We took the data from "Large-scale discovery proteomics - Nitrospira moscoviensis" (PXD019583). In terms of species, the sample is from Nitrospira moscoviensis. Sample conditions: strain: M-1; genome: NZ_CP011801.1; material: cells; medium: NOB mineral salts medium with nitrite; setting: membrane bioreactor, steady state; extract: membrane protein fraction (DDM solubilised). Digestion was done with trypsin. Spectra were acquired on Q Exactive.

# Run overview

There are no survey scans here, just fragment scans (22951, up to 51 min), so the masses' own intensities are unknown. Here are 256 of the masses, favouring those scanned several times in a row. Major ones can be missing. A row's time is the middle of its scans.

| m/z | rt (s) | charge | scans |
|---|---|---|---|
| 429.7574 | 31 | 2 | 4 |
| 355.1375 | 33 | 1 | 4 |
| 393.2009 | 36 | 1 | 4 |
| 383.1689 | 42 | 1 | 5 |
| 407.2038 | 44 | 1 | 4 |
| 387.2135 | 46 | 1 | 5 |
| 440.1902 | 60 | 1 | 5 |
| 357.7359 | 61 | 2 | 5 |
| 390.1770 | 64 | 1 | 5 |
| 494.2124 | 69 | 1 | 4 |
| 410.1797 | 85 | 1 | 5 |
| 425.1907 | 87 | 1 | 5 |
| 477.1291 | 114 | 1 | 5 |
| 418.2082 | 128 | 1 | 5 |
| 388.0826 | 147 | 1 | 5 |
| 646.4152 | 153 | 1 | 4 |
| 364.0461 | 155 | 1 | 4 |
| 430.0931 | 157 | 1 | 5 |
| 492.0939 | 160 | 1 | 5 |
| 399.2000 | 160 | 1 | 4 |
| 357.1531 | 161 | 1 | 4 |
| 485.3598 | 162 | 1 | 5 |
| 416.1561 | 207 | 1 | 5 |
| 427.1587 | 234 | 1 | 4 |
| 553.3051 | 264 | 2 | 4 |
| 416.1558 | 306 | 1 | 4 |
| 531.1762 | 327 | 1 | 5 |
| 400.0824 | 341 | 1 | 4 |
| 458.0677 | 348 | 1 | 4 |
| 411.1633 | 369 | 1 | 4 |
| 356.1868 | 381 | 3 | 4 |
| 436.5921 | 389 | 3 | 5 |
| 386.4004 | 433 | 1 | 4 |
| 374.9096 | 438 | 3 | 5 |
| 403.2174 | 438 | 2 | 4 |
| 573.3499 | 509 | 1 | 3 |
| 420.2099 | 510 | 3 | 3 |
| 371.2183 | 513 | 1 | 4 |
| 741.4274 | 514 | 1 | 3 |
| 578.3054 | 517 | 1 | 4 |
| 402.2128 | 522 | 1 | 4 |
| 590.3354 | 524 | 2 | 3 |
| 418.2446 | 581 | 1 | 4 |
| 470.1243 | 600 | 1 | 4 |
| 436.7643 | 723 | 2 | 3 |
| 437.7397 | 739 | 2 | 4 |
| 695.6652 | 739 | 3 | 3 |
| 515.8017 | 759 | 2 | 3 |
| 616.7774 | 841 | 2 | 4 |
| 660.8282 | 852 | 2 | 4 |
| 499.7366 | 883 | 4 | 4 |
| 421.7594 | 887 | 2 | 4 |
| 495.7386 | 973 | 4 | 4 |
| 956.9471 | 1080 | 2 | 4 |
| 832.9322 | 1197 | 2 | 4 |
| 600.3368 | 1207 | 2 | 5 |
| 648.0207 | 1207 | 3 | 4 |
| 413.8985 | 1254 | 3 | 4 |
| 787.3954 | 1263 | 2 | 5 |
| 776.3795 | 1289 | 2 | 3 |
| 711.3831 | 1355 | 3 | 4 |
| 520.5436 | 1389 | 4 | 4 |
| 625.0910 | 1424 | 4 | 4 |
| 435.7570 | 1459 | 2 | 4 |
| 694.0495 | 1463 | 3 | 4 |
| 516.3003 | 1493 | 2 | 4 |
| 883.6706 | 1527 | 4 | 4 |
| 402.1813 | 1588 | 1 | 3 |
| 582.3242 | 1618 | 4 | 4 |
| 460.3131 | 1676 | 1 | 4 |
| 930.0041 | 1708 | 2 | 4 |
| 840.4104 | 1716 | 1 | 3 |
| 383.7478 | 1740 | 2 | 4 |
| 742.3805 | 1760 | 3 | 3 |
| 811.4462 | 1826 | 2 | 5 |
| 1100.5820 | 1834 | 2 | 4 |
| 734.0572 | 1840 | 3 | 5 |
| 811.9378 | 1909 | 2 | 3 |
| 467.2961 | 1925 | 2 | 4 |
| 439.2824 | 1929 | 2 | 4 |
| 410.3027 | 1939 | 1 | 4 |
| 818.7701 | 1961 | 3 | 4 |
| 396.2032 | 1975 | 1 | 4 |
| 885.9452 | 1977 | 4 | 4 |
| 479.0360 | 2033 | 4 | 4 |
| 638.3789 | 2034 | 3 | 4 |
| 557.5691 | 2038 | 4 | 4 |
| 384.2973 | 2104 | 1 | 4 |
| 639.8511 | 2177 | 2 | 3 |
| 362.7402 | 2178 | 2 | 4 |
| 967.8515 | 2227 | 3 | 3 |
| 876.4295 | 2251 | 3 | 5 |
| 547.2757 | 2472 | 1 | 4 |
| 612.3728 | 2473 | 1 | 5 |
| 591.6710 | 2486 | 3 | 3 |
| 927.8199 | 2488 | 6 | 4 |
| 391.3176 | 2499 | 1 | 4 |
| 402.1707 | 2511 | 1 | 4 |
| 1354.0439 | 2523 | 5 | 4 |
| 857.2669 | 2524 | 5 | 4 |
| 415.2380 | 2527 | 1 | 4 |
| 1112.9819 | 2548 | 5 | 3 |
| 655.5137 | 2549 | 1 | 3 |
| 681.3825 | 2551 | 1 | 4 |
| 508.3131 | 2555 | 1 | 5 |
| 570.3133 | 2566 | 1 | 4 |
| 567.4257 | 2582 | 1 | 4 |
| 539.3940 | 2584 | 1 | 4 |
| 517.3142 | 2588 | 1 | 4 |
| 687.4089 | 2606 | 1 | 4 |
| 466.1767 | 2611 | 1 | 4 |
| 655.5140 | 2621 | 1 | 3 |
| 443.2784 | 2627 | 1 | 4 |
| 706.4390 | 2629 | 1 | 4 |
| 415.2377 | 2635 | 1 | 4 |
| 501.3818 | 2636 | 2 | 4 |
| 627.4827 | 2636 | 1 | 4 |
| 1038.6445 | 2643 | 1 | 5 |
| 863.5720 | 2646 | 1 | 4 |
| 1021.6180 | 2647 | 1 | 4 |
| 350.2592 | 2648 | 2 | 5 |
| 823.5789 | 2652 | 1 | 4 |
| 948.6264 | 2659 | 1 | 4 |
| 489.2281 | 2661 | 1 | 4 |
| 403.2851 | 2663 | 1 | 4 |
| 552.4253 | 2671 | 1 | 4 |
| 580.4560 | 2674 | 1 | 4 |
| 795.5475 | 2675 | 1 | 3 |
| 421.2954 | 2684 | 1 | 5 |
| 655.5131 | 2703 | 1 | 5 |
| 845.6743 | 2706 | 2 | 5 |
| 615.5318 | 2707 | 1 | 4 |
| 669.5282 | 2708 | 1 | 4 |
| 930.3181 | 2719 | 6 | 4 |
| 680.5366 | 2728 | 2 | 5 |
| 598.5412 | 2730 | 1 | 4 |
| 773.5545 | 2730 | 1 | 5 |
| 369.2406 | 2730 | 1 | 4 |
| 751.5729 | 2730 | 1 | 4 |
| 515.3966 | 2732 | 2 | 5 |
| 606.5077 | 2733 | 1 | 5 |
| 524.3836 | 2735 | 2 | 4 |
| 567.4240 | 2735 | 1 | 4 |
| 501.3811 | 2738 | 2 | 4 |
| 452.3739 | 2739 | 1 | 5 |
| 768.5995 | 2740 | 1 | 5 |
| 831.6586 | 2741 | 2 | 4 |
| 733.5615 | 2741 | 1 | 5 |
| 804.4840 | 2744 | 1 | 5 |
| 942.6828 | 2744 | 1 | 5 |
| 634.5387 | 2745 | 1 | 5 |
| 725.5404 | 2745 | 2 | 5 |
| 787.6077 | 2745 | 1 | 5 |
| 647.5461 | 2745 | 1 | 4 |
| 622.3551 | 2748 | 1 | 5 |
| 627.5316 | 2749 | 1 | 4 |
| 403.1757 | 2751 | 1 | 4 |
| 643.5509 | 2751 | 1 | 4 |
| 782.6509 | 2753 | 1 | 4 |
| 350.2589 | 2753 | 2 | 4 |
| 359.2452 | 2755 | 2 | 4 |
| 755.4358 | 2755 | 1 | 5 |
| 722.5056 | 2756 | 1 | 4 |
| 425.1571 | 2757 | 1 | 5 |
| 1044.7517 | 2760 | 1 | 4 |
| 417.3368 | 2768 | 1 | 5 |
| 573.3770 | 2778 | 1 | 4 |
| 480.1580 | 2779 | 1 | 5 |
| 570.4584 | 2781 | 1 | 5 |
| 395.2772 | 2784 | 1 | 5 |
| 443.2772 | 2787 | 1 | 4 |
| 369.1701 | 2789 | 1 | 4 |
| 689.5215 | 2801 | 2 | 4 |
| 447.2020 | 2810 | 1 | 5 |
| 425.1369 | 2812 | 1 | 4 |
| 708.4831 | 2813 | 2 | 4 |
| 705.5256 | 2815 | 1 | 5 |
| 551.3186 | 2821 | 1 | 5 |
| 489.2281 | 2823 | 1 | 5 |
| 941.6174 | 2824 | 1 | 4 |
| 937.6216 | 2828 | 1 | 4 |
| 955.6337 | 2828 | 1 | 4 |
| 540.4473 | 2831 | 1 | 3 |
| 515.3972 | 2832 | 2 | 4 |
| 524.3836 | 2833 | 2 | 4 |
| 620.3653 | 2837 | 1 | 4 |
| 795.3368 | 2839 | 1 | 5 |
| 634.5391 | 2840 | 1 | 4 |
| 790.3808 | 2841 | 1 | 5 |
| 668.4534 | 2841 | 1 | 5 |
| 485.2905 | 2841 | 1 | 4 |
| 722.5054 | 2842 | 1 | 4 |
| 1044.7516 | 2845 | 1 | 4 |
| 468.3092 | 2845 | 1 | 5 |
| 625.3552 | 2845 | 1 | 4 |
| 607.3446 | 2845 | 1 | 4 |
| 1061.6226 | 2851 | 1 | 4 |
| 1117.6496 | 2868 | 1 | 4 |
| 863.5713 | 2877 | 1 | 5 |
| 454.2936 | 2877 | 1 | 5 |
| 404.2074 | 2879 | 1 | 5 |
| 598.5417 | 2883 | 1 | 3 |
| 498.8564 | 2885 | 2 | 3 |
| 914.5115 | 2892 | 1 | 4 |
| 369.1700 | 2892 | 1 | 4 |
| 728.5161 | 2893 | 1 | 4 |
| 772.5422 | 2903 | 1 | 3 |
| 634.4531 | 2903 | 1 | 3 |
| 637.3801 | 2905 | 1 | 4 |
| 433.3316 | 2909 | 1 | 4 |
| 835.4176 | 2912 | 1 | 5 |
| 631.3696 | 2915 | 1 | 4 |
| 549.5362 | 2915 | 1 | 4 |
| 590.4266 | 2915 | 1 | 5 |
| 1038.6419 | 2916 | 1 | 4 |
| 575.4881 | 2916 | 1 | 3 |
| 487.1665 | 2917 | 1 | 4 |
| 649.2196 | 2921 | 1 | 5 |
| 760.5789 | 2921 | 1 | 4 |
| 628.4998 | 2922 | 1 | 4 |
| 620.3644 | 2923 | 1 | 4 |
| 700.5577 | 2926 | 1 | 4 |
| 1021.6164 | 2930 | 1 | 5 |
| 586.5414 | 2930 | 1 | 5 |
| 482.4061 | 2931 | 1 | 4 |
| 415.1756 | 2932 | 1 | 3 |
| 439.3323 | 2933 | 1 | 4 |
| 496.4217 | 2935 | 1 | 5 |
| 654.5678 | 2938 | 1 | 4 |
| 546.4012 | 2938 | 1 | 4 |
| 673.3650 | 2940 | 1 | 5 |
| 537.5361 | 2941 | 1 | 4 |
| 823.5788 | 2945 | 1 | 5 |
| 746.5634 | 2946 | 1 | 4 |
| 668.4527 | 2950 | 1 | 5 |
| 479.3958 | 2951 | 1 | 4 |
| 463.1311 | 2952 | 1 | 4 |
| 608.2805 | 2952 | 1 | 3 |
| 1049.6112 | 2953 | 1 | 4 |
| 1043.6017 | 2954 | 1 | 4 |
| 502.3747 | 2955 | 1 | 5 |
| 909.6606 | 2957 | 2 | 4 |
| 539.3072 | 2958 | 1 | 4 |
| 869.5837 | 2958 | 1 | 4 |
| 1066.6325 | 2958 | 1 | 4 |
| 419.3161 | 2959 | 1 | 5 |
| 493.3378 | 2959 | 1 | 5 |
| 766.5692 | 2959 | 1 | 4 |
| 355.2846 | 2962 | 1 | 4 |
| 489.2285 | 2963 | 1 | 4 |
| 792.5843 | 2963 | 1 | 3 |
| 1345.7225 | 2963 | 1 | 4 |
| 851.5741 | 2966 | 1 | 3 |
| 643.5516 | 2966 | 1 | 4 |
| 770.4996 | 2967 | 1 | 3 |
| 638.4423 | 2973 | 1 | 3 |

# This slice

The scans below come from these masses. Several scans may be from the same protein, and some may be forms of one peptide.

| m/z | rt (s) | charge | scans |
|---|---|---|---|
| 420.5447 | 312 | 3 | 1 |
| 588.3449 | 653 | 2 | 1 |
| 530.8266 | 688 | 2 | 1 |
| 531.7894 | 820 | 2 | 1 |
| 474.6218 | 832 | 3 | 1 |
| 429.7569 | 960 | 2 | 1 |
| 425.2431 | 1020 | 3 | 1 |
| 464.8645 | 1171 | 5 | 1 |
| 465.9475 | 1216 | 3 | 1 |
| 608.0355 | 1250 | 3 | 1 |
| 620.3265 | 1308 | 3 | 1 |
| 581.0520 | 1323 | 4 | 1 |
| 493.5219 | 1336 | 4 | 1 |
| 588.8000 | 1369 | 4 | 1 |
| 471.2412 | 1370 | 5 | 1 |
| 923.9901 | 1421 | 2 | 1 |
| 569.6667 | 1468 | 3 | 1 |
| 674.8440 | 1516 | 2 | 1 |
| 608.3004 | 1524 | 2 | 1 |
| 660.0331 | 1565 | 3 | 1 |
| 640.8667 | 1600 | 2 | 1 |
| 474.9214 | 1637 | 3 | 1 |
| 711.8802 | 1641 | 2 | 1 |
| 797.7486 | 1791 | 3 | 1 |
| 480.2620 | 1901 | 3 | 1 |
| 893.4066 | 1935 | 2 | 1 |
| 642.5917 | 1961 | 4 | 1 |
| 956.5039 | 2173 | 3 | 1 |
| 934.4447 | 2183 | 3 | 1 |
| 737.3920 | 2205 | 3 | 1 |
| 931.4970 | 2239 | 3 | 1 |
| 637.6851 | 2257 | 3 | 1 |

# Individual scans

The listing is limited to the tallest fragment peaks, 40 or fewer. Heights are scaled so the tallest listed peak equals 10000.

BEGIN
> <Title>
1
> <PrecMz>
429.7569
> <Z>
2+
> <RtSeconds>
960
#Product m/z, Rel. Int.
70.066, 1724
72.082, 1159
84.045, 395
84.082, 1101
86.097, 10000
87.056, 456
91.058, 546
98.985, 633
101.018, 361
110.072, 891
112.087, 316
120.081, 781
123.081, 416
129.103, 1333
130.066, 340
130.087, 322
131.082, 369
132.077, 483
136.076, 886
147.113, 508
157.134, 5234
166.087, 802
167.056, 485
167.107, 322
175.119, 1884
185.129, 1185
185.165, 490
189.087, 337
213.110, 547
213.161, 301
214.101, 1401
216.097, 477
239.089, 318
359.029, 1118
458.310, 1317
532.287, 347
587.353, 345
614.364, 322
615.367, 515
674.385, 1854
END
Sequence: ALSEGLIR, probability 98%
Annotated peaks: 84.045 immonium E-H2O | 86.097 immonium L/I | 112.087 immonium R-NH3 | 157.134 a2 | 175.119 y1 | 185.129 b2 | 458.310 y4 | 587.353 y5 | 674.385 y6

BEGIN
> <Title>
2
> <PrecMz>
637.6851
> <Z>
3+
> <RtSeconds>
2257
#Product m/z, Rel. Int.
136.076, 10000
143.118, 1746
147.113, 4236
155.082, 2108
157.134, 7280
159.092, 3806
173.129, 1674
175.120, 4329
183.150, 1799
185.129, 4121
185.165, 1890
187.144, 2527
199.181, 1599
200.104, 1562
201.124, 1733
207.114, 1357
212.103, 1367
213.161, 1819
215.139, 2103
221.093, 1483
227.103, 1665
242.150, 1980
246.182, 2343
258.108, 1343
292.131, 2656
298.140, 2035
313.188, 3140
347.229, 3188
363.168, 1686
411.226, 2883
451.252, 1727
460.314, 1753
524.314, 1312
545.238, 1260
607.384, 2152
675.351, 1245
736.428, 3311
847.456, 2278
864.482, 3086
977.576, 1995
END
Sequence: ALQAYGAASTLQEFLTVK, probability 90%
Annotated peaks: 136.076 immonium Y | 147.113 y1 | 157.134 a2 | 173.129 TV-CO internal | 185.129 b2 | 187.144 TL-CO internal | 200.104 QA internal | 201.124 TV internal | 215.139 TL internal | 221.093 YG internal | 242.150 LQ internal | 246.182 y2 | 258.108 QE internal | 292.131 AYG internal | 313.188 b3 | 347.229 y3 | 363.168 QAY internal | 460.314 y4 | 607.384 y5 | 675.351 b7 | 736.428 y6 | 847.456 y7-NH3 | 864.482 y7 | 977.576 y8

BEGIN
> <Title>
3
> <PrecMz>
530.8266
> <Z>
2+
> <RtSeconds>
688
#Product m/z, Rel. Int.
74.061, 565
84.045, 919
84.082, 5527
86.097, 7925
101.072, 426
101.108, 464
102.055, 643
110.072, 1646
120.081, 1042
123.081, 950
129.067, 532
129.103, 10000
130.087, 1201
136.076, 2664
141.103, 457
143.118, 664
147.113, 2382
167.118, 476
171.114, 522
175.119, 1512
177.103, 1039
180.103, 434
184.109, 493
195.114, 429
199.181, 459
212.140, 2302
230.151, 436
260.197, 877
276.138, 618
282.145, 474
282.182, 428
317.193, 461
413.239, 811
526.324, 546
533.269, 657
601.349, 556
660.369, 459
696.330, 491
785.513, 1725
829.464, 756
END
Sequence: M(+15.99)KLVEAIIK, probability 45%; else KM(+15.99)PTTILLK, probability 10%
Different peptides fit this precursor.
Annotated peaks for the first candidate: 84.045 immonium E-H2O | 84.082 immonium K-NH3 | 86.097 immonium L/I | 101.108 immonium K | 102.055 immonium E | 129.103 y1-H2O | 130.087 y1-NH3 | 147.113 y1 | 212.140 b2-CH4SO | 260.197 y2 | 276.138 b2 | 413.239 LVEA internal | 785.513 y7

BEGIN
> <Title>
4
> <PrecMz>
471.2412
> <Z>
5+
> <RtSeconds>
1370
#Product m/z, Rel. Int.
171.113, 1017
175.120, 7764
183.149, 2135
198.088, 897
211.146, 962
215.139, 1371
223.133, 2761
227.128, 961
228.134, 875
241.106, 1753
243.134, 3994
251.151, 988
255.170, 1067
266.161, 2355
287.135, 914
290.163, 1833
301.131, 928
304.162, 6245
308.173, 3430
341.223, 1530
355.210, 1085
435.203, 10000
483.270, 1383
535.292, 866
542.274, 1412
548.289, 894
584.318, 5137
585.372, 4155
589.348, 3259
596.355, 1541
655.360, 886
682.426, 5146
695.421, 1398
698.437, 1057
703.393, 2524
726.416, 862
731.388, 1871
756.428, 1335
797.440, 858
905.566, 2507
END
Sequence: GLHYALAAMHRPQAEASLMER, probability 90%
Annotated peaks: 171.113 b2 | 175.120 y1 | 287.135 y2-NH3 | 290.163 b3-H2O | 304.162 y2 | 308.173 b3 | 435.203 y3 | 542.274 b5 | 548.289 y4 | 655.360 b6 | 797.440 b8

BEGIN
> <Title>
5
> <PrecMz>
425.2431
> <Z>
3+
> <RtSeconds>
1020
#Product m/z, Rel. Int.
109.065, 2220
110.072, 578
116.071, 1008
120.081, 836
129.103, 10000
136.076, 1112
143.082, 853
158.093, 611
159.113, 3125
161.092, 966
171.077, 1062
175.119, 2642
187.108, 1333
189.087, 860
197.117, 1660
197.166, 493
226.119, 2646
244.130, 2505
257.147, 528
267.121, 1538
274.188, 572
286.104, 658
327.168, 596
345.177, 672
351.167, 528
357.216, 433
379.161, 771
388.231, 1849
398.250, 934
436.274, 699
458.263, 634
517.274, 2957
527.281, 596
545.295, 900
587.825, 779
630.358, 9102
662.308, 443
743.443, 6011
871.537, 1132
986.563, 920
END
Sequence: VSTDKILENVR, probability 99%
Annotated peaks: 158.093 y1-NH3 | 159.113 a2 | 161.092 ST-CO internal | 171.077 ST-H2O internal | 175.119 y1 | 187.108 b2 | 189.087 ST internal | 244.130 DK internal | 274.188 y2 | 327.168 TDK-H2O internal | 345.177 TDK internal | 357.216 DKI internal | 388.231 y3 | 436.274 y7++ | 458.263 TDKI internal | 517.274 y4 | 587.825 y10++ | 630.358 y5 | 743.443 y6 | 871.537 y7 | 986.563 y8

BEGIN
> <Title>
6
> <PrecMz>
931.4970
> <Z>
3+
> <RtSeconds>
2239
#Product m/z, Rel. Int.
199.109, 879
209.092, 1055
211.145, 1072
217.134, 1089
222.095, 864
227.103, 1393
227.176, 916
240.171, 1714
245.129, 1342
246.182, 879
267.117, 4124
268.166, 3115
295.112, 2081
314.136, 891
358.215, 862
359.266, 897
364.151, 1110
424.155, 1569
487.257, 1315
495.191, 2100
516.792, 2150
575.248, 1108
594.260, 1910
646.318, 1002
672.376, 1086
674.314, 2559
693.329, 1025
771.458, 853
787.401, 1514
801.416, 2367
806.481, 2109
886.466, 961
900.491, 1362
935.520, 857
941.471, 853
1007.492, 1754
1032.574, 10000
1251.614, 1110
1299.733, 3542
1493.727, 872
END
Sequence: MYEAVVKGEPFLEPGLPESFNVLVK, probability 99%
Annotated peaks: 199.109 EP-CO internal | 209.092 EP-H2O internal | 211.145 LP internal | 217.134 PF-CO internal | 227.103 EP internal | 245.129 PF internal | 246.182 y2 | 267.117 a2 | 268.166 PGL internal | 295.112 b2 | 314.136 PES internal | 358.215 PFL internal | 359.266 y3 | 364.151 YEA internal | 424.155 b3 | 487.257 EPFL internal | 495.191 b4 | 516.792 y9++ | 575.248 PESFN internal | 594.260 b5 | 674.314 PESFNV internal | 693.329 b6 | 806.481 y7 | 935.520 y8 | 1007.492 b9 | 1032.574 y9 | 1251.614 b11 | 1299.733 y12 | 1493.727 b13

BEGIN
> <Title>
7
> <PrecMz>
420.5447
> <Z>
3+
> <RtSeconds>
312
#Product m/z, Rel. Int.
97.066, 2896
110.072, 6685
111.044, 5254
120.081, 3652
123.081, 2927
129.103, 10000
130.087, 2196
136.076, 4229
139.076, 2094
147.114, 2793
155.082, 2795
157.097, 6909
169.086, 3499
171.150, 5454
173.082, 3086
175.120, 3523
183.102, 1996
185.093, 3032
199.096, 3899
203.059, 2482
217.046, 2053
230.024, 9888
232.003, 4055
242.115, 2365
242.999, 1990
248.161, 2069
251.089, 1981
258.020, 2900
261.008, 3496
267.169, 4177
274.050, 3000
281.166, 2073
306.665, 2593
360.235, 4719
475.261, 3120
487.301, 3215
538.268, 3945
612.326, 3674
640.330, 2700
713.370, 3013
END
Sequence: SPGASFTHDKGR, probability 99%
Annotated peaks: 110.072 immonium H | 120.081 immonium F | 157.097 a2 | 175.120 y1 | 185.093 b2 | 242.115 b3 | 306.665 y5++ | 360.235 y3 | 475.261 y4 | 538.268 y10++ | 612.326 y5 | 713.370 y6

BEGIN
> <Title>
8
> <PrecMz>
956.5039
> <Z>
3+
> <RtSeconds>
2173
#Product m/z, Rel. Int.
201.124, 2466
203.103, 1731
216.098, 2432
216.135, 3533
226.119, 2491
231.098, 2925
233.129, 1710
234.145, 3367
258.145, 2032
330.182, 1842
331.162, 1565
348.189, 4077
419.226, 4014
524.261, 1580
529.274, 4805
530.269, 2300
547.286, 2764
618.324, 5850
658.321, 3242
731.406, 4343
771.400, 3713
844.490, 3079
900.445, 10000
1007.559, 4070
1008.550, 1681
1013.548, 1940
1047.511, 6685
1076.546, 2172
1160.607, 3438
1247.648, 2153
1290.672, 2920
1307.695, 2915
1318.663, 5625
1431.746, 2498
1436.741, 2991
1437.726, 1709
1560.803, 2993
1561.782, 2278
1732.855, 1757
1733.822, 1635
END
Sequence: GRVTDEIEFLSAIEGDKYIIAQANSK, probability 99%
Annotated peaks: 201.124 VT internal | 216.135 y2-H2O | 234.145 y2 | 330.182 y3-H2O | 331.162 y3-NH3 | 348.189 y3 | 419.226 y4 | 524.261 b9++ | 529.274 b5 | 547.286 y5 | 618.324 y6 | 658.321 b6 | 731.406 y7 | 771.400 b7 | 844.490 y8 | 900.445 b8 | 1007.559 y9 | 1047.511 b9 | 1160.607 b10 | 1247.648 b11 | 1290.672 y12-NH3 | 1307.695 y12 | 1318.663 b12 | 1431.746 b13 | 1436.741 y13 | 1560.803 b14 | 1732.855 b16

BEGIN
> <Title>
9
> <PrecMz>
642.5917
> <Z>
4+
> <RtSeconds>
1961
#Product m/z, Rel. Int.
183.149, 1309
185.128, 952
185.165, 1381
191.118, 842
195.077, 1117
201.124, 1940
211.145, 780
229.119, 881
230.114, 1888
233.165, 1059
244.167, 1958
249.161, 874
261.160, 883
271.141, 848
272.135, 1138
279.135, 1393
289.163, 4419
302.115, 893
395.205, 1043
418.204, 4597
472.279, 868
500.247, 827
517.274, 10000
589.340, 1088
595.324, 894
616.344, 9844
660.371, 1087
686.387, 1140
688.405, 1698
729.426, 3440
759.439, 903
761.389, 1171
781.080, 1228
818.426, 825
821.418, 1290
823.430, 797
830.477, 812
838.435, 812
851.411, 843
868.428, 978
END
Sequence: IFKAEVAAQAKDWESYLVVENR with an M+1 precursor, probability 98%
Annotated peaks: 201.124 EV-CO internal | 229.119 EV internal | 233.165 a2 | 261.160 b2 | 271.141 AAQ internal | 272.135 y2-NH3 | 289.163 y2 | 302.115 DW internal | 418.204 y3 | 500.247 y4-NH3 | 517.274 y4 | 589.340 b5 | 616.344 y5 | 688.405 b6 | 729.426 y6 | 759.439 b7 | 818.426 y21+++ | 830.477 b8

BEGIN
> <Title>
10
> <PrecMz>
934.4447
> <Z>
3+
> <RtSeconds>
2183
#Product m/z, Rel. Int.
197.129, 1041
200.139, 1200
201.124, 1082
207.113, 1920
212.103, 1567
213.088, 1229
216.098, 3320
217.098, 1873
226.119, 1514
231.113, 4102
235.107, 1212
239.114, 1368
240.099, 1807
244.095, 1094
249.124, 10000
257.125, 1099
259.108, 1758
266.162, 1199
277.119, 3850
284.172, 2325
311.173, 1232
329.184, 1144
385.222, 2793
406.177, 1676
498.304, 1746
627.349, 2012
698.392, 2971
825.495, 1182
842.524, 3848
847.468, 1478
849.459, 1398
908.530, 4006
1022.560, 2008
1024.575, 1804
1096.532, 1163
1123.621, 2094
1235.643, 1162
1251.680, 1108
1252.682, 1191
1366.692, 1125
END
Sequence: EFFSSSQLSQFM(+15.99)DQTNPLAEITHK, probability 90%
Annotated peaks: 201.124 LS internal | 207.113 FS-CO internal | 212.103 NP internal | 216.098 SQ internal | 217.098 FS-H2O internal | 235.107 FS internal | 239.114 TH internal | 244.095 DQ internal | 249.124 a2 | 259.108 b2-H2O | 266.162 y2-H2O | 277.119 b2 | 284.172 y2 | 311.173 SQL-H2O internal | 329.184 SQL internal | 385.222 y3 | 406.177 b3-H2O | 498.304 y4 | 627.349 y5 | 698.392 y6 | 908.530 y8 | 1022.560 y9 | 1123.621 y10 | 1251.680 y11 | 1252.682 y11 isotope | 1366.692 y12

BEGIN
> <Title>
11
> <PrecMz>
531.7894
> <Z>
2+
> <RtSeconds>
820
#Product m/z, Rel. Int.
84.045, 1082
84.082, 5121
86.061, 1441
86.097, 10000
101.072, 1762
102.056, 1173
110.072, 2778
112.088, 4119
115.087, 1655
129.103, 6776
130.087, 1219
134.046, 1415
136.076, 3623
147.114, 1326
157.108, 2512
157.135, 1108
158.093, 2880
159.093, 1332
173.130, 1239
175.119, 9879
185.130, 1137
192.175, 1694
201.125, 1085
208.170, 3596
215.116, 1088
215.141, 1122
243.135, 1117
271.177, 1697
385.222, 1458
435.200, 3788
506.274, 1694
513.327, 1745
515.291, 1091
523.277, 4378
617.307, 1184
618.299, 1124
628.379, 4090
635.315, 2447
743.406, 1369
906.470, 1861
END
Sequence: RYDLSPVGR, probability 99%
Annotated peaks: 86.097 immonium L/I | 112.088 immonium R-NH3 | 136.076 immonium Y | 157.108 y1-H2O | 158.093 y1-NH3 | 173.130 LS-CO internal | 175.119 y1 | 201.125 LS internal | 215.116 y2-NH3 | 435.200 b3 | 515.291 y5 | 523.277 prec-NH3++ | 617.307 b5-H2O | 628.379 y6 | 635.315 b5 | 743.406 y7 | 906.470 y8

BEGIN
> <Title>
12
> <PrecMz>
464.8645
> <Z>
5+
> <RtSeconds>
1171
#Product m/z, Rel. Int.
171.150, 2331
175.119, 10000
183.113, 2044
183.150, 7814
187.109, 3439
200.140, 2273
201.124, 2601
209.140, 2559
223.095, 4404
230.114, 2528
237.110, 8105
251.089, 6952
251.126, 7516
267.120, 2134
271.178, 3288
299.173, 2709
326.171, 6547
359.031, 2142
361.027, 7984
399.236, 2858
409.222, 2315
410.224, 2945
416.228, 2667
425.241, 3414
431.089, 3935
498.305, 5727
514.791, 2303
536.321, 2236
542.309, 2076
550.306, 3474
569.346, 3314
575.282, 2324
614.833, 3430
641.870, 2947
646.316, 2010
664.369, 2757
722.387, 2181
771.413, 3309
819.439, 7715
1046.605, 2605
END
Sequence: unknown

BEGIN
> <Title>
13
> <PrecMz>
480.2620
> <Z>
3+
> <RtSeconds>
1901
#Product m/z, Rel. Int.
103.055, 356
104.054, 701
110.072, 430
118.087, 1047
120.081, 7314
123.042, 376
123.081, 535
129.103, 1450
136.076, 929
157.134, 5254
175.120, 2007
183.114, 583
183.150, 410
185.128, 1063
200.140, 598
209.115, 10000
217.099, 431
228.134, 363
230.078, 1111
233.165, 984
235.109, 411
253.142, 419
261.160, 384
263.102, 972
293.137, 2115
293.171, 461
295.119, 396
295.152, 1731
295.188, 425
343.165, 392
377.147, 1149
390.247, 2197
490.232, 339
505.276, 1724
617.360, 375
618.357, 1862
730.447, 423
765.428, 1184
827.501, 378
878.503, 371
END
Sequence: ALFDNLFLN(+0.98)SKR, probability 99%
Annotated peaks: 120.081 immonium F | 157.134 a2 | 175.120 y1 | 185.128 b2 | 200.140 NL-CO internal | 228.134 NL internal | 230.078 DN internal | 233.165 LF-CO internal | 235.109 FD-CO internal | 253.142 y4++ | 261.160 LF internal | 263.102 FD internal | 343.165 DNL internal | 377.147 FDN internal | 390.247 y3 | 490.232 LFDN internal | 505.276 y4 | 618.357 y5 | 765.428 y6 | 878.503 y7

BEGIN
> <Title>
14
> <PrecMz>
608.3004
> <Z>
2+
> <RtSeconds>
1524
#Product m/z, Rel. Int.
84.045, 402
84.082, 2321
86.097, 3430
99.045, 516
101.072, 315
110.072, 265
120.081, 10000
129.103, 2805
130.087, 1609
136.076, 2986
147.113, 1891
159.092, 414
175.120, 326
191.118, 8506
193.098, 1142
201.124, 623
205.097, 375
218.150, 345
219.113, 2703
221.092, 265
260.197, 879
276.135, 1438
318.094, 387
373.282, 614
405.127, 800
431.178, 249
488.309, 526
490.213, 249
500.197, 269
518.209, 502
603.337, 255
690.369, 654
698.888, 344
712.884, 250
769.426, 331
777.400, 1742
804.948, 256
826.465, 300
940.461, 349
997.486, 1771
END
Sequence: AFGYSSDDLLK, probability 99%
Annotated peaks: 84.082 immonium K-NH3 | 86.097 immonium L/I | 120.081 immonium F | 129.103 y1-H2O | 130.087 y1-NH3 | 136.076 immonium Y | 147.113 y1 | 191.118 a2 | 193.098 GY-CO internal | 205.097 FG internal | 219.113 b2 | 221.092 GY internal | 260.197 y2 | 276.135 b3 | 318.094 SDD internal | 373.282 y3 | 405.127 SSDD internal | 431.178 SDDL internal | 488.309 y4 | 603.337 y5 | 690.369 y6 | 777.400 y7 | 940.461 y8 | 997.486 y9

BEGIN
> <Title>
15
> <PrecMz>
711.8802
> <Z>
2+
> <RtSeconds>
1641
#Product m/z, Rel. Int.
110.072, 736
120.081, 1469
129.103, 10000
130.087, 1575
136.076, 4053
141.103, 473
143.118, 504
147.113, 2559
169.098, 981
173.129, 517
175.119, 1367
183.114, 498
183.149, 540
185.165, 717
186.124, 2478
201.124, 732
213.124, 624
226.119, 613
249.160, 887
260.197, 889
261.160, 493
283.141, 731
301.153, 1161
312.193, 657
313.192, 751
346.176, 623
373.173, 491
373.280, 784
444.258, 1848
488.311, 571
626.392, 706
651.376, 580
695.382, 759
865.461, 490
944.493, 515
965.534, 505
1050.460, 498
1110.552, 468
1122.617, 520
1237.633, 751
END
Sequence: GKDSGLDVYDLIK, probability 99%
Annotated peaks: 129.103 y1-H2O | 130.087 y1-NH3 | 136.076 immonium Y | 147.113 y1 | 169.098 b2-NH3 | 186.124 b2 | 260.197 y2 | 283.141 b3-H2O | 301.153 b3 | 373.173 DSGL internal | 373.280 y3 | 488.311 y4 | 651.376 y5 | 865.461 y7 | 1050.460 b10 | 1122.617 y10 | 1237.633 y11

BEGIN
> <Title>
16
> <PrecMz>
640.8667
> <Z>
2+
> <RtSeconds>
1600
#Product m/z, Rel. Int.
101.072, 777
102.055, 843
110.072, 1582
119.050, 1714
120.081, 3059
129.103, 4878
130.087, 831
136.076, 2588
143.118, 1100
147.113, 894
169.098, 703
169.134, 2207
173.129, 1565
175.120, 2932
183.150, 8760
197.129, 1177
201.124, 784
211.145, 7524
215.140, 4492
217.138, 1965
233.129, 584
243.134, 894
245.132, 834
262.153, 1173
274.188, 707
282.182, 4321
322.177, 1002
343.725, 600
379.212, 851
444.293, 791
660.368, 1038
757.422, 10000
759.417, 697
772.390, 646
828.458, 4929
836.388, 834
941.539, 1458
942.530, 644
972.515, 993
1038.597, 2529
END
Sequence: EIPLAPSELVGR, probability 99%
Annotated peaks: 102.055 a1 | 175.120 y1 | 215.140 a2 | 243.134 b2 | 282.182 PLA internal | 322.177 b3-H2O | 379.212 y7++ | 444.293 y4 | 660.368 y6 | 757.422 y7 | 828.458 y8 | 941.539 y9 | 1038.597 y10

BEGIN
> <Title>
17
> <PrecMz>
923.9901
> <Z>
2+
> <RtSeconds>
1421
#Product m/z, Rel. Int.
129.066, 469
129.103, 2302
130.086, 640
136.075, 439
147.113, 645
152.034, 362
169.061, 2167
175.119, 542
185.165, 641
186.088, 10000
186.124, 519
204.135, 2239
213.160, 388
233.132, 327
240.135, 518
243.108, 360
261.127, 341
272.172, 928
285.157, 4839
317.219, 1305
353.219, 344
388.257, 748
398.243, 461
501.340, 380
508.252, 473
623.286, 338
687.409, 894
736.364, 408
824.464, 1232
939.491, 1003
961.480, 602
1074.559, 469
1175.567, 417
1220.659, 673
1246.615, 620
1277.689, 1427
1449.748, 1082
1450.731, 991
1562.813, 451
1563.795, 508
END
Sequence: GQVLGDGPAIDHGELALGK, probability 99%
Annotated peaks: 129.103 y1-H2O | 130.086 y1-NH3 | 147.113 y1 | 169.061 b2-NH3 | 185.165 VL-CO internal | 186.088 b2 | 186.124 y2-H2O | 204.135 y2 | 213.160 VL internal | 285.157 b3 | 317.219 y3 | 388.257 y4 | 398.243 b4 | 501.340 y5 | 687.409 y7 | 824.464 y8 | 939.491 y9 | 1220.659 y12 | 1277.689 y13 | 1449.748 y15 | 1562.813 y16

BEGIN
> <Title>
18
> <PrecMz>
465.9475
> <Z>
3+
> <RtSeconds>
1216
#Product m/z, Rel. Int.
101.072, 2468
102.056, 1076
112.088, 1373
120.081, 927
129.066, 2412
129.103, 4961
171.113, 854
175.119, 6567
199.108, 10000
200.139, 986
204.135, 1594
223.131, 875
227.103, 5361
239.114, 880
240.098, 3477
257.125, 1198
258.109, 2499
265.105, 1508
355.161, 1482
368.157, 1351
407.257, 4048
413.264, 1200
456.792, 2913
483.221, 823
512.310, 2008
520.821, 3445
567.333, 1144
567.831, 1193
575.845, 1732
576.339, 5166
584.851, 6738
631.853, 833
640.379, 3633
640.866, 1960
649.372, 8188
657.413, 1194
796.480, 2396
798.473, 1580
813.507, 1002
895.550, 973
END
Sequence: IGAEVKPGDILVGK, probability 60%
Annotated peaks: 102.056 immonium E | 129.103 y1-H2O | 171.113 b2 | 204.135 y2 | 798.473 y8

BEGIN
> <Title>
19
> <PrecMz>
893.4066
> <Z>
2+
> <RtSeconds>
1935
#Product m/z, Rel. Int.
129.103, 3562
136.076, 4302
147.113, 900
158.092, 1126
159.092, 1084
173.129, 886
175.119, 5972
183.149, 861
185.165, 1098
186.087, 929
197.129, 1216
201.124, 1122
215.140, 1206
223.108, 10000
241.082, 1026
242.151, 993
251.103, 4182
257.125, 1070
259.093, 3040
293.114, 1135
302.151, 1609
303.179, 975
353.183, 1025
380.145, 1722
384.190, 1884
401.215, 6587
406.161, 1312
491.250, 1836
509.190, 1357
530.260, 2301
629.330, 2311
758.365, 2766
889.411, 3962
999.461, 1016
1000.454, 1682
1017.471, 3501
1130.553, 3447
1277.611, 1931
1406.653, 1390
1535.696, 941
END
Sequence: SYEEFLQMEVEPER, probability 99%
Annotated peaks: 136.076 immonium Y | 158.092 y1-NH3 | 175.119 y1 | 223.108 a2 | 241.082 EE-H2O internal | 242.151 LQ internal | 251.103 b2 | 259.093 EE internal | 293.114 YE internal | 380.145 b3 | 384.190 y3-NH3 | 401.215 y3 | 406.161 EEF internal | 509.190 b4 | 530.260 y4 | 629.330 y5 | 758.365 y6 | 889.411 y7 | 999.461 y8-H2O | 1000.454 y8-NH3 | 1017.471 y8 | 1130.553 y9 | 1277.611 y10 | 1406.653 y11 | 1535.696 y12

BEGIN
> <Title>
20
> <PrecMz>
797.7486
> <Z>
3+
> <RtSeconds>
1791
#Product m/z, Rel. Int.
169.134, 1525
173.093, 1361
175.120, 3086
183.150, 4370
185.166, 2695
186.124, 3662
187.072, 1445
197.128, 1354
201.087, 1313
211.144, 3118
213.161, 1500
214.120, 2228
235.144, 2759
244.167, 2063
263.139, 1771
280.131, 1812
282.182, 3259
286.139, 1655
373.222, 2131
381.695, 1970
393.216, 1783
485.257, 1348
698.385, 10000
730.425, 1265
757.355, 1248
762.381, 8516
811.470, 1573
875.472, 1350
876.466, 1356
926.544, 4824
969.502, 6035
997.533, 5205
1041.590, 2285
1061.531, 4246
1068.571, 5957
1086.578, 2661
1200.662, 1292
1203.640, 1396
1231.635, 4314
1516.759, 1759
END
Sequence: VLDVREQEVYVGELPLM(+15.99)TER, probability 90%
Annotated peaks: 175.120 y1 | 185.166 a2 | 213.161 b2 | 286.139 VGE internal | 381.695 y6++ | 485.257 b8++ | 698.385 y6-CH4SO | 762.381 y6 | 811.470 y7-CH4SO | 875.472 y7 | 969.502 b8 | 997.533 y9-CH4SO | 1061.531 y9 | 1068.571 b9 | 1203.640 a10 | 1231.635 b10 | 1516.759 b13

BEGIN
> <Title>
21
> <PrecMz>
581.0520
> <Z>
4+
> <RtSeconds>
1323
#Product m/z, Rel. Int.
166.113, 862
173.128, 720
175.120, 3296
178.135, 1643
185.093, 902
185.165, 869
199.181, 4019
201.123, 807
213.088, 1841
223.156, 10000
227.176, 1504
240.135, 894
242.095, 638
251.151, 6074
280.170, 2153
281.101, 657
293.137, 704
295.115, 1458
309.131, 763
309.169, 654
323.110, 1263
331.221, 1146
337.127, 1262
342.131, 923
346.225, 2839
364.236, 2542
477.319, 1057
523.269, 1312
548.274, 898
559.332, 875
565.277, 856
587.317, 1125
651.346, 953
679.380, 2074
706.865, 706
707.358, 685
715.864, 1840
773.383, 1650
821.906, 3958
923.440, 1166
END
Sequence: HIILSDPDEQKELEDVERR, probability 99%
Annotated peaks: 166.113 y2++ | 173.128 LS-CO internal | 175.120 y1 | 185.093 DP-CO internal | 199.181 II-CO internal | 201.123 LS internal | 213.088 DP internal | 223.156 a2 | 227.176 II internal | 251.151 b2 | 280.170 y4++ | 331.221 y2 | 342.131 PDE internal | 346.225 b3-H2O | 364.236 b3 | 477.319 b4 | 523.269 y8++ | 548.274 y13+++ | 559.332 y4 | 587.317 y9++ | 651.346 y10++ | 679.380 b6 | 706.865 y11-H2O++ | 707.358 y11-NH3++ | 715.864 y11++ | 773.383 y12++ | 821.906 y13++

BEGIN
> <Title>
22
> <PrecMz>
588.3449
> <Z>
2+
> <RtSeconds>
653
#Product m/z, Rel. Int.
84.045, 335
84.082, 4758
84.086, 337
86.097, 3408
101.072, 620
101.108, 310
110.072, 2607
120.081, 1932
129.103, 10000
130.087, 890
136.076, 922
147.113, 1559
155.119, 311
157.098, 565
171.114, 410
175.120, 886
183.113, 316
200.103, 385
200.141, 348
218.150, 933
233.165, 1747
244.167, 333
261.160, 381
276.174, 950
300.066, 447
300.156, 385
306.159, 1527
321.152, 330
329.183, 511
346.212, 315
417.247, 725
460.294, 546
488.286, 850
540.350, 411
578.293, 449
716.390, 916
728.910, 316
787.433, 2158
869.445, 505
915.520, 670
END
Sequence: IFKAEVAAQAK, probability 99%
Annotated peaks: 84.045 immonium E-H2O | 84.082 immonium K-NH3 | 86.097 immonium L/I | 101.072 immonium Q | 101.108 immonium K | 120.081 immonium F | 129.103 y1-H2O | 130.087 y1-NH3 | 147.113 y1 | 200.141 y2-H2O | 218.150 y2 | 233.165 a2 | 261.160 b2 | 300.156 AEV internal | 329.183 y3-NH3 | 346.212 y3 | 417.247 y4 | 460.294 b4 | 488.286 y5 | 716.390 y7 | 787.433 y8 | 915.520 y9

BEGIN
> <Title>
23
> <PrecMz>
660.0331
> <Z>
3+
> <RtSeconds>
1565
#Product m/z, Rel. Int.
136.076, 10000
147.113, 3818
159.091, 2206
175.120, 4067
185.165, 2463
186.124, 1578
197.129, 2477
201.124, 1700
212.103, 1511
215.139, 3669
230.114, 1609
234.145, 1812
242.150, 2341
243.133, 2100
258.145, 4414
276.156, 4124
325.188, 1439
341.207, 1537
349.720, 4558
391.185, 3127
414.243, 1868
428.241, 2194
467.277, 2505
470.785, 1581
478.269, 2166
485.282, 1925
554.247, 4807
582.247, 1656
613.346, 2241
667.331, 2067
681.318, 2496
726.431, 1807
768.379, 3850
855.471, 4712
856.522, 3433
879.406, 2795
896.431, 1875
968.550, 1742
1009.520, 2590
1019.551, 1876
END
Sequence: RAKEQIEILQTLYDEK with an M+1 precursor, probability 99%
Annotated peaks: 136.076 immonium Y | 147.113 y1 | 197.129 TL-H2O internal | 212.103 QT-H2O internal | 215.139 TL internal | 230.114 QT internal | 234.145 b4-H2O++ | 242.150 QI internal | 243.133 IE internal | 258.145 y2-H2O | 276.156 y2 | 391.185 y3 | 428.241 b7++ | 467.277 b4-H2O | 485.282 b4 | 554.247 y4 | 613.346 b5 | 667.331 y5 | 726.431 b6 | 768.379 y6 | 855.471 b7 | 879.406 y7-NH3 | 896.431 y7 | 968.550 b8 | 1009.520 y8

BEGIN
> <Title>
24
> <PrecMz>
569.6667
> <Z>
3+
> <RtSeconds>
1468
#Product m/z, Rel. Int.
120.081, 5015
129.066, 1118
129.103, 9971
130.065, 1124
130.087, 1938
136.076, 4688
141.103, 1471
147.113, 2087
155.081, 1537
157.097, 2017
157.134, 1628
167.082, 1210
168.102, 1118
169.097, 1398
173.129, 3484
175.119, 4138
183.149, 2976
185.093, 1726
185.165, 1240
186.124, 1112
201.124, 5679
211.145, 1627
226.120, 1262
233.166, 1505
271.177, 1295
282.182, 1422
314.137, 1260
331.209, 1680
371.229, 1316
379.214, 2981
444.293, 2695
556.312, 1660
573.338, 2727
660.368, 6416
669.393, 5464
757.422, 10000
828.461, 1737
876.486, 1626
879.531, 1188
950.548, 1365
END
Relative to scan 16, this peptide measures about 426.26 Da heavier. The peaks in common include scan 16's y1, y4, y6, y7, y7++ and y8. Shifted by that mass: scan 16's b2 to 669.393 (b7 here).
Sequence: AAGVKEIPLAPSELVGR, probability 99%
Annotated peaks: 175.119 y1 | 282.182 PLA internal | 314.137 PSE internal | 331.209 y3 | 371.229 KEI internal | 379.214 y7++ | 444.293 y4 | 556.312 b6 | 573.338 y5 | 660.368 y6 | 669.393 b7 | 757.422 y7 | 828.461 y8 | 879.531 b9

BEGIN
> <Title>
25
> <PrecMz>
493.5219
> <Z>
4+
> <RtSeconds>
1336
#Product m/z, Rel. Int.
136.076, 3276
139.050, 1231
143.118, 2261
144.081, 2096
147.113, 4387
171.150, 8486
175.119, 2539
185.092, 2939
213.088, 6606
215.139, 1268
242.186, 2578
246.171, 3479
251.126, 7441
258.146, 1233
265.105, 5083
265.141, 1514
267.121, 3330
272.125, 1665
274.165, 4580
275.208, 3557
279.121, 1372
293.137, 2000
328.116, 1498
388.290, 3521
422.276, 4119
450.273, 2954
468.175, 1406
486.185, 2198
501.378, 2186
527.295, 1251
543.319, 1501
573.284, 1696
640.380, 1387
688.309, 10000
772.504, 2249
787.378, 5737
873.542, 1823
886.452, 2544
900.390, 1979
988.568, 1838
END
Sequence: VVGRDLMDPDTGDVILKK, probability 99%
Annotated peaks: 147.113 y1 | 171.150 a2 | 272.125 GDV internal | 275.208 y2 | 328.116 DPD internal | 388.290 y3 | 486.185 PDTGD internal | 501.378 y4 | 527.295 b5 | 543.319 y10++ | 640.380 b6 | 772.504 y7 | 873.542 y8 | 886.452 b8 | 988.568 y9

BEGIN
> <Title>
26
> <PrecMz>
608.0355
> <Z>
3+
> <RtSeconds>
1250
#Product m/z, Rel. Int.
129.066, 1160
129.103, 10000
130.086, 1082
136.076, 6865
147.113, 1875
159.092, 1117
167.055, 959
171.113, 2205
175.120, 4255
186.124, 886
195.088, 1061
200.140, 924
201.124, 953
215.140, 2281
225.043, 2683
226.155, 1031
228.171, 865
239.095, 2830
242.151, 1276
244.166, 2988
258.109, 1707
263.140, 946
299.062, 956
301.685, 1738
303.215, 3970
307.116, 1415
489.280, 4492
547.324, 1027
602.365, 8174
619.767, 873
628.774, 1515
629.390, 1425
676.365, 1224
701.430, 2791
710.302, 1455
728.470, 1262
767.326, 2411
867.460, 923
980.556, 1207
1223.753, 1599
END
Sequence: IGAEVKPGDILVGKVTPK with an M+1 precursor, probability 99%
Annotated peaks: 129.103 y1-H2O | 130.086 y1-NH3 | 147.113 y1 | 171.113 b2 | 226.155 y2-H2O | 242.151 b3 | 244.166 y2 | 728.470 y7 | 867.460 b9

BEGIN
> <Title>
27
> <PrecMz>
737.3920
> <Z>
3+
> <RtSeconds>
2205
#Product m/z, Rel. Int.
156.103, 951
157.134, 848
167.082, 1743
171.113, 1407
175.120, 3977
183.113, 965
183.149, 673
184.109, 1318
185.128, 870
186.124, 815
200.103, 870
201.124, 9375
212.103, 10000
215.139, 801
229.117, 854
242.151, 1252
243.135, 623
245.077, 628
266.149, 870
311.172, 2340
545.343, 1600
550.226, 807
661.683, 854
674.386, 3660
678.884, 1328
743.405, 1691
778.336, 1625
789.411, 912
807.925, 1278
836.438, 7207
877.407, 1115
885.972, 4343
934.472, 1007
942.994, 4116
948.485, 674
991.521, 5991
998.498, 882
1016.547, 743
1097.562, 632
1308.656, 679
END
Sequence: DIPNVGEEALRNLDESGIIR, probability 90%
Annotated peaks: 157.134 AL-CO internal | 171.113 GI internal | 175.120 y1 | 184.109 PN-CO internal | 185.128 AL internal | 201.124 a2 | 212.103 PN internal | 229.117 b2 | 245.077 DE internal | 311.172 PNV internal | 545.343 y5 | 674.386 y6 | 678.884 y12++ | 743.405 y13++ | 789.411 y7 | 807.925 y14++ | 836.438 y15++ | 885.972 y16++ | 934.472 y17-NH3++ | 942.994 y17++ | 991.521 y18++ | 1016.547 y9 | 1308.656 b12

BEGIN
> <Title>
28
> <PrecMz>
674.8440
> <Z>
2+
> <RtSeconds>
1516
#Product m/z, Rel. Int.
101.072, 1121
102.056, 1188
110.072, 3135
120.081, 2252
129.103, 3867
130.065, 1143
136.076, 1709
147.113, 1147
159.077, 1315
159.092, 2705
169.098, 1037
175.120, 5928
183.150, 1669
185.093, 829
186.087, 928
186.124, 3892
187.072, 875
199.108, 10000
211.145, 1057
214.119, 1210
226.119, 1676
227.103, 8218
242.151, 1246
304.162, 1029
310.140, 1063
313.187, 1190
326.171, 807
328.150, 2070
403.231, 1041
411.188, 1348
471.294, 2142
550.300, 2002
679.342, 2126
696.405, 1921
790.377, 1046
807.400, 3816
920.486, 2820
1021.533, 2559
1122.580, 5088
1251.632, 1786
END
Sequence: PETTLQEFVER, probability 99%
Annotated peaks: 101.072 immonium Q | 102.056 immonium E | 120.081 immonium F | 175.120 y1 | 199.108 a2 | 227.103 b2 | 242.151 LQ internal | 304.162 y2 | 310.140 b3-H2O | 328.150 b3 | 403.231 y3 | 411.188 b4-H2O | 550.300 y4 | 679.342 y5 | 790.377 y6-NH3 | 807.400 y6 | 920.486 y7 | 1021.533 y8 | 1122.580 y9 | 1251.632 y10

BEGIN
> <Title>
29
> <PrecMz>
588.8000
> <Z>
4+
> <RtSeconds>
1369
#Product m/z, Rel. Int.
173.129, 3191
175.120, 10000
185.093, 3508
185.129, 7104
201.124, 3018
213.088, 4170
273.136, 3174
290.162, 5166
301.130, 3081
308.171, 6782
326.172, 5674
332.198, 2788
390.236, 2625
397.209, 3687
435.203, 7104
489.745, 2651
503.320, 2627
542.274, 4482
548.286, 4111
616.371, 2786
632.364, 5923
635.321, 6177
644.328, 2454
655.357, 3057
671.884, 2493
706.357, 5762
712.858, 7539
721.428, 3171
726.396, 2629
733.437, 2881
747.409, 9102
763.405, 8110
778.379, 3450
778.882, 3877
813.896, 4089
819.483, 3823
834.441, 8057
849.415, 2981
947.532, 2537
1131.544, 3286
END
The same neutral mass as scan 4, at another charge and at about the same time. Shared peaks include that scan's b3, b5, b6, y1, y3 and y4.
Sequence: GLHYALAAMHRPQAEASLMER, probability 99%
Annotated peaks: 173.129 SL-CO internal | 175.120 y1 | 185.129 AL internal | 201.124 SL internal | 273.136 HY-CO internal | 290.162 b3-H2O | 301.130 HY internal | 308.171 b3 | 435.203 y3 | 542.274 b5 | 548.286 y4 | 635.321 y5 | 644.328 y11++ | 655.357 b6 | 706.357 y6 | 712.858 y12++ | 726.396 b7 | 778.379 y13++ | 778.882 y13++ isotope | 813.896 y14++ | 849.415 y15++ | 1131.544 y10
Looks chimeric with: ETLAMELAATK/2 at m/z 589.31, with 390.236 y4 | 503.320 y5 | 632.364 y6 | 763.405 y7 | 834.441 y8

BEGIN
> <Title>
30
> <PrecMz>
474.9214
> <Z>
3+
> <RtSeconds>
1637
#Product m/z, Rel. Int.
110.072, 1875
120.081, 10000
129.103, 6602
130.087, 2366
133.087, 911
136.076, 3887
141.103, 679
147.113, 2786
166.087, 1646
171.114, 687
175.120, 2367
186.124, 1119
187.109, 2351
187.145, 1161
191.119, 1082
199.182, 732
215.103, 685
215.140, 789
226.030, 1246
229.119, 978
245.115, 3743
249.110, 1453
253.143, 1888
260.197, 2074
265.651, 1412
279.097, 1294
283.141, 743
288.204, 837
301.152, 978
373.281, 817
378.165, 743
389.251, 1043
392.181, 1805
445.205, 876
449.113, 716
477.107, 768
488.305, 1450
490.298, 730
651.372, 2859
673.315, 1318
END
Same neutral mass as scan 15, at another charge and at about the same time. Recurring here: scan 15's b2, b3, y1, y2, y3, y4 and y5.
Sequence: GKDSGLDVYDLIK, probability 99%
Annotated peaks: 129.103 y1-H2O | 130.087 y1-NH3 | 136.076 immonium Y | 147.113 y1 | 186.124 b2 | 187.145 y3++ | 260.197 y2 | 283.141 b3-H2O | 301.152 b3 | 373.281 y3 | 378.165 DVY internal | 392.181 YDL internal | 445.205 b5 | 488.305 y4 | 651.372 y5 | 673.315 b7

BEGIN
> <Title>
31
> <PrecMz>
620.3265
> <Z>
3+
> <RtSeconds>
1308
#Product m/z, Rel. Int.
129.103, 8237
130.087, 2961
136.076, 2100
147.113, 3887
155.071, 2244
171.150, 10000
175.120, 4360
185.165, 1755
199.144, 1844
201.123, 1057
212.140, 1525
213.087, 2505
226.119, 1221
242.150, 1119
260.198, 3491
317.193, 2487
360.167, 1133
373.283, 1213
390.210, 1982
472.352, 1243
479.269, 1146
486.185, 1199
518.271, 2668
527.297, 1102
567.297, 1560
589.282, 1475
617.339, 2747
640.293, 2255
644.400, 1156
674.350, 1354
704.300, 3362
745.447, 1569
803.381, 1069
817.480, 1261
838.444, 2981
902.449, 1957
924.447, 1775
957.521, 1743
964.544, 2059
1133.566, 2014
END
Sequence: VVGRDLM(+15.99)DPDTGDVILK, probability 99%
Annotated peaks: 129.103 y1-H2O | 130.087 y1-NH3 | 147.113 y1 | 171.150 a2 | 199.144 b2 | 260.198 y2 | 373.283 y3 | 472.352 y4 | 479.269 y9++ | 486.185 PDTGD internal | 527.297 b5 | 644.400 y6 | 745.447 y7 | 838.444 b8-CH4SO | 902.449 b8 | 957.521 y9

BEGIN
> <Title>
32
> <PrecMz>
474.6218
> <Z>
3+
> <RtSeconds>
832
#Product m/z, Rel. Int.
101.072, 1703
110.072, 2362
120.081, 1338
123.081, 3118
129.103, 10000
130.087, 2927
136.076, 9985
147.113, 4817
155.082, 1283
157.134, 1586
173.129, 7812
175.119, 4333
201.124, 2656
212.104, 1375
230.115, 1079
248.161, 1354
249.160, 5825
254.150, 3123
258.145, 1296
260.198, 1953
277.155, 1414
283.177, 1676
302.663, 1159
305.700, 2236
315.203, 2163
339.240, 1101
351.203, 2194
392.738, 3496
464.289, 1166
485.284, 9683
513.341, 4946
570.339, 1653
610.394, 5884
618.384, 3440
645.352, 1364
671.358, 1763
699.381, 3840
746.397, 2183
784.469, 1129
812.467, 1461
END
Sequence: LKRGDELPPGVIK, probability 99%
Annotated peaks: 129.103 y1-H2O | 130.087 y1-NH3 | 147.113 y1 | 254.150 PGV internal | 260.198 y2 | 305.700 y6++ | 351.203 PPGV internal | 464.289 PPGVI internal | 513.341 y5 | 570.339 b5 | 610.394 y6 | 699.381 b6 | 784.469 a7 | 812.467 b7

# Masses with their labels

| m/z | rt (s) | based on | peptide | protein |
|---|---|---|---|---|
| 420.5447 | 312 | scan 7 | SPGASFTHDKGR | rpoB |
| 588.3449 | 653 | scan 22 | IFKAEVAAQAK | Lipoprotein LPP20-like domain-containing protein (A0A0K2GFE9) |
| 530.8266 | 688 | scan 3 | M(+15.99)KLVEAIIK (only a guess) | - |
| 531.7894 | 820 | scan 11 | RYDLSPVGR | rpoB |
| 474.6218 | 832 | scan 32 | LKRGDELPPGVIK | rpoB |
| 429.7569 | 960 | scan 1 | ALSEGLIR | Lipoprotein LPP20-like domain-containing protein (A0A0K2GFE9) |
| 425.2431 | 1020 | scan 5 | VSTDKILENVR | Lipoprotein LPP20-like domain-containing protein (A0A0K2GFE9) |
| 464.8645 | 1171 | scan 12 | unknown | - |
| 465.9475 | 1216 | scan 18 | IGAEVKPGDILVGK (uncertain) | rpoB, if the peptide is right |
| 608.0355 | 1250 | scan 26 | IGAEVKPGDILVGKVTPK with an M+1 precursor | rpoB |
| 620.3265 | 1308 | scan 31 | VVGRDLM(+15.99)DPDTGDVILK | rpoB |
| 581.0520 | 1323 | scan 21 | HIILSDPDEQKELEDVERR | rpoB |
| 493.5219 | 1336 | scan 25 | VVGRDLMDPDTGDVILKK | rpoB |
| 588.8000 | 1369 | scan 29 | GLHYALAAMHRPQAEASLMER | Lipoprotein LPP20-like domain-containing protein (A0A0K2GFE9) |
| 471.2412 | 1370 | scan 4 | GLHYALAAMHRPQAEASLMER | Lipoprotein LPP20-like domain-containing protein (A0A0K2GFE9) |
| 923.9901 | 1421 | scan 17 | GQVLGDGPAIDHGELALGK | rpoB |
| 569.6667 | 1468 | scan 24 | AAGVKEIPLAPSELVGR | rpoB |
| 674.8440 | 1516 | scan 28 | PETTLQEFVER | rpoB |
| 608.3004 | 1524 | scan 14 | AFGYSSDDLLK | rpoB |
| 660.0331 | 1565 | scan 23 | RAKEQIEILQTLYDEK with an M+1 precursor | rpoB |
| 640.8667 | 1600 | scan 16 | EIPLAPSELVGR | rpoB |
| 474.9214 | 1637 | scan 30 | GKDSGLDVYDLIK | rpoB |
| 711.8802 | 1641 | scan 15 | GKDSGLDVYDLIK | rpoB |
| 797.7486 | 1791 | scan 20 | VLDVREQEVYVGELPLM(+15.99)TER | rpoB |
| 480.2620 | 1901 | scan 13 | ALFDNLFLN(+0.98)SKR | rpoB |
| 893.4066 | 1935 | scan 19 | SYEEFLQMEVEPER | rpoB |
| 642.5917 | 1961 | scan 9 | IFKAEVAAQAKDWESYLVVENR with an M+1 precursor | Lipoprotein LPP20-like domain-containing protein (A0A0K2GFE9) |
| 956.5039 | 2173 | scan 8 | GRVTDEIEFLSAIEGDKYIIAQANSK | rpoB |
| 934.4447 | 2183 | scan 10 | EFFSSSQLSQFM(+15.99)DQTNPLAEITHK | rpoB |
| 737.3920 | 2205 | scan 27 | DIPNVGEEALRNLDESGIIR | rpoB |
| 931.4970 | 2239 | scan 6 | MYEAVVKGEPFLEPGLPESFNVLVK | rpoB |
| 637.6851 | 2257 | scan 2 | ALQAYGAASTLQEFLTVK | rpoB |

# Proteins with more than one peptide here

- Scans 1, 4, 5, 9, 22 and 29: 5 peptides of Lipoprotein LPP20-like domain-containing protein (NITMOv2_3175, A0A0K2GFE9). These scans cover residues 72-93, 110-120, 131-151 and 244-251 of its 376 residues.
- Scans 2, 6, 7, 8, 10, 11, 13, 14, 15, 16, 17, 19, 20, 21, 23, 24, 25, 26, 27, 28, 30, 31 and 32: 22 peptides of DNA-directed RNA polymerase subunit beta (rpoB, A0A0K2GAJ6). These scans cover residues 2-12, 34-47, 120-139, 158-169, 218-228, 287-303, 390-409, 511-534, 604-629, 751-763, 788-806, 861-898, 991-1008, 1027-1060, 1064-1076, 1251-1268 and 1278-1302 of its 1318 residues. Scan 18 may belong here too.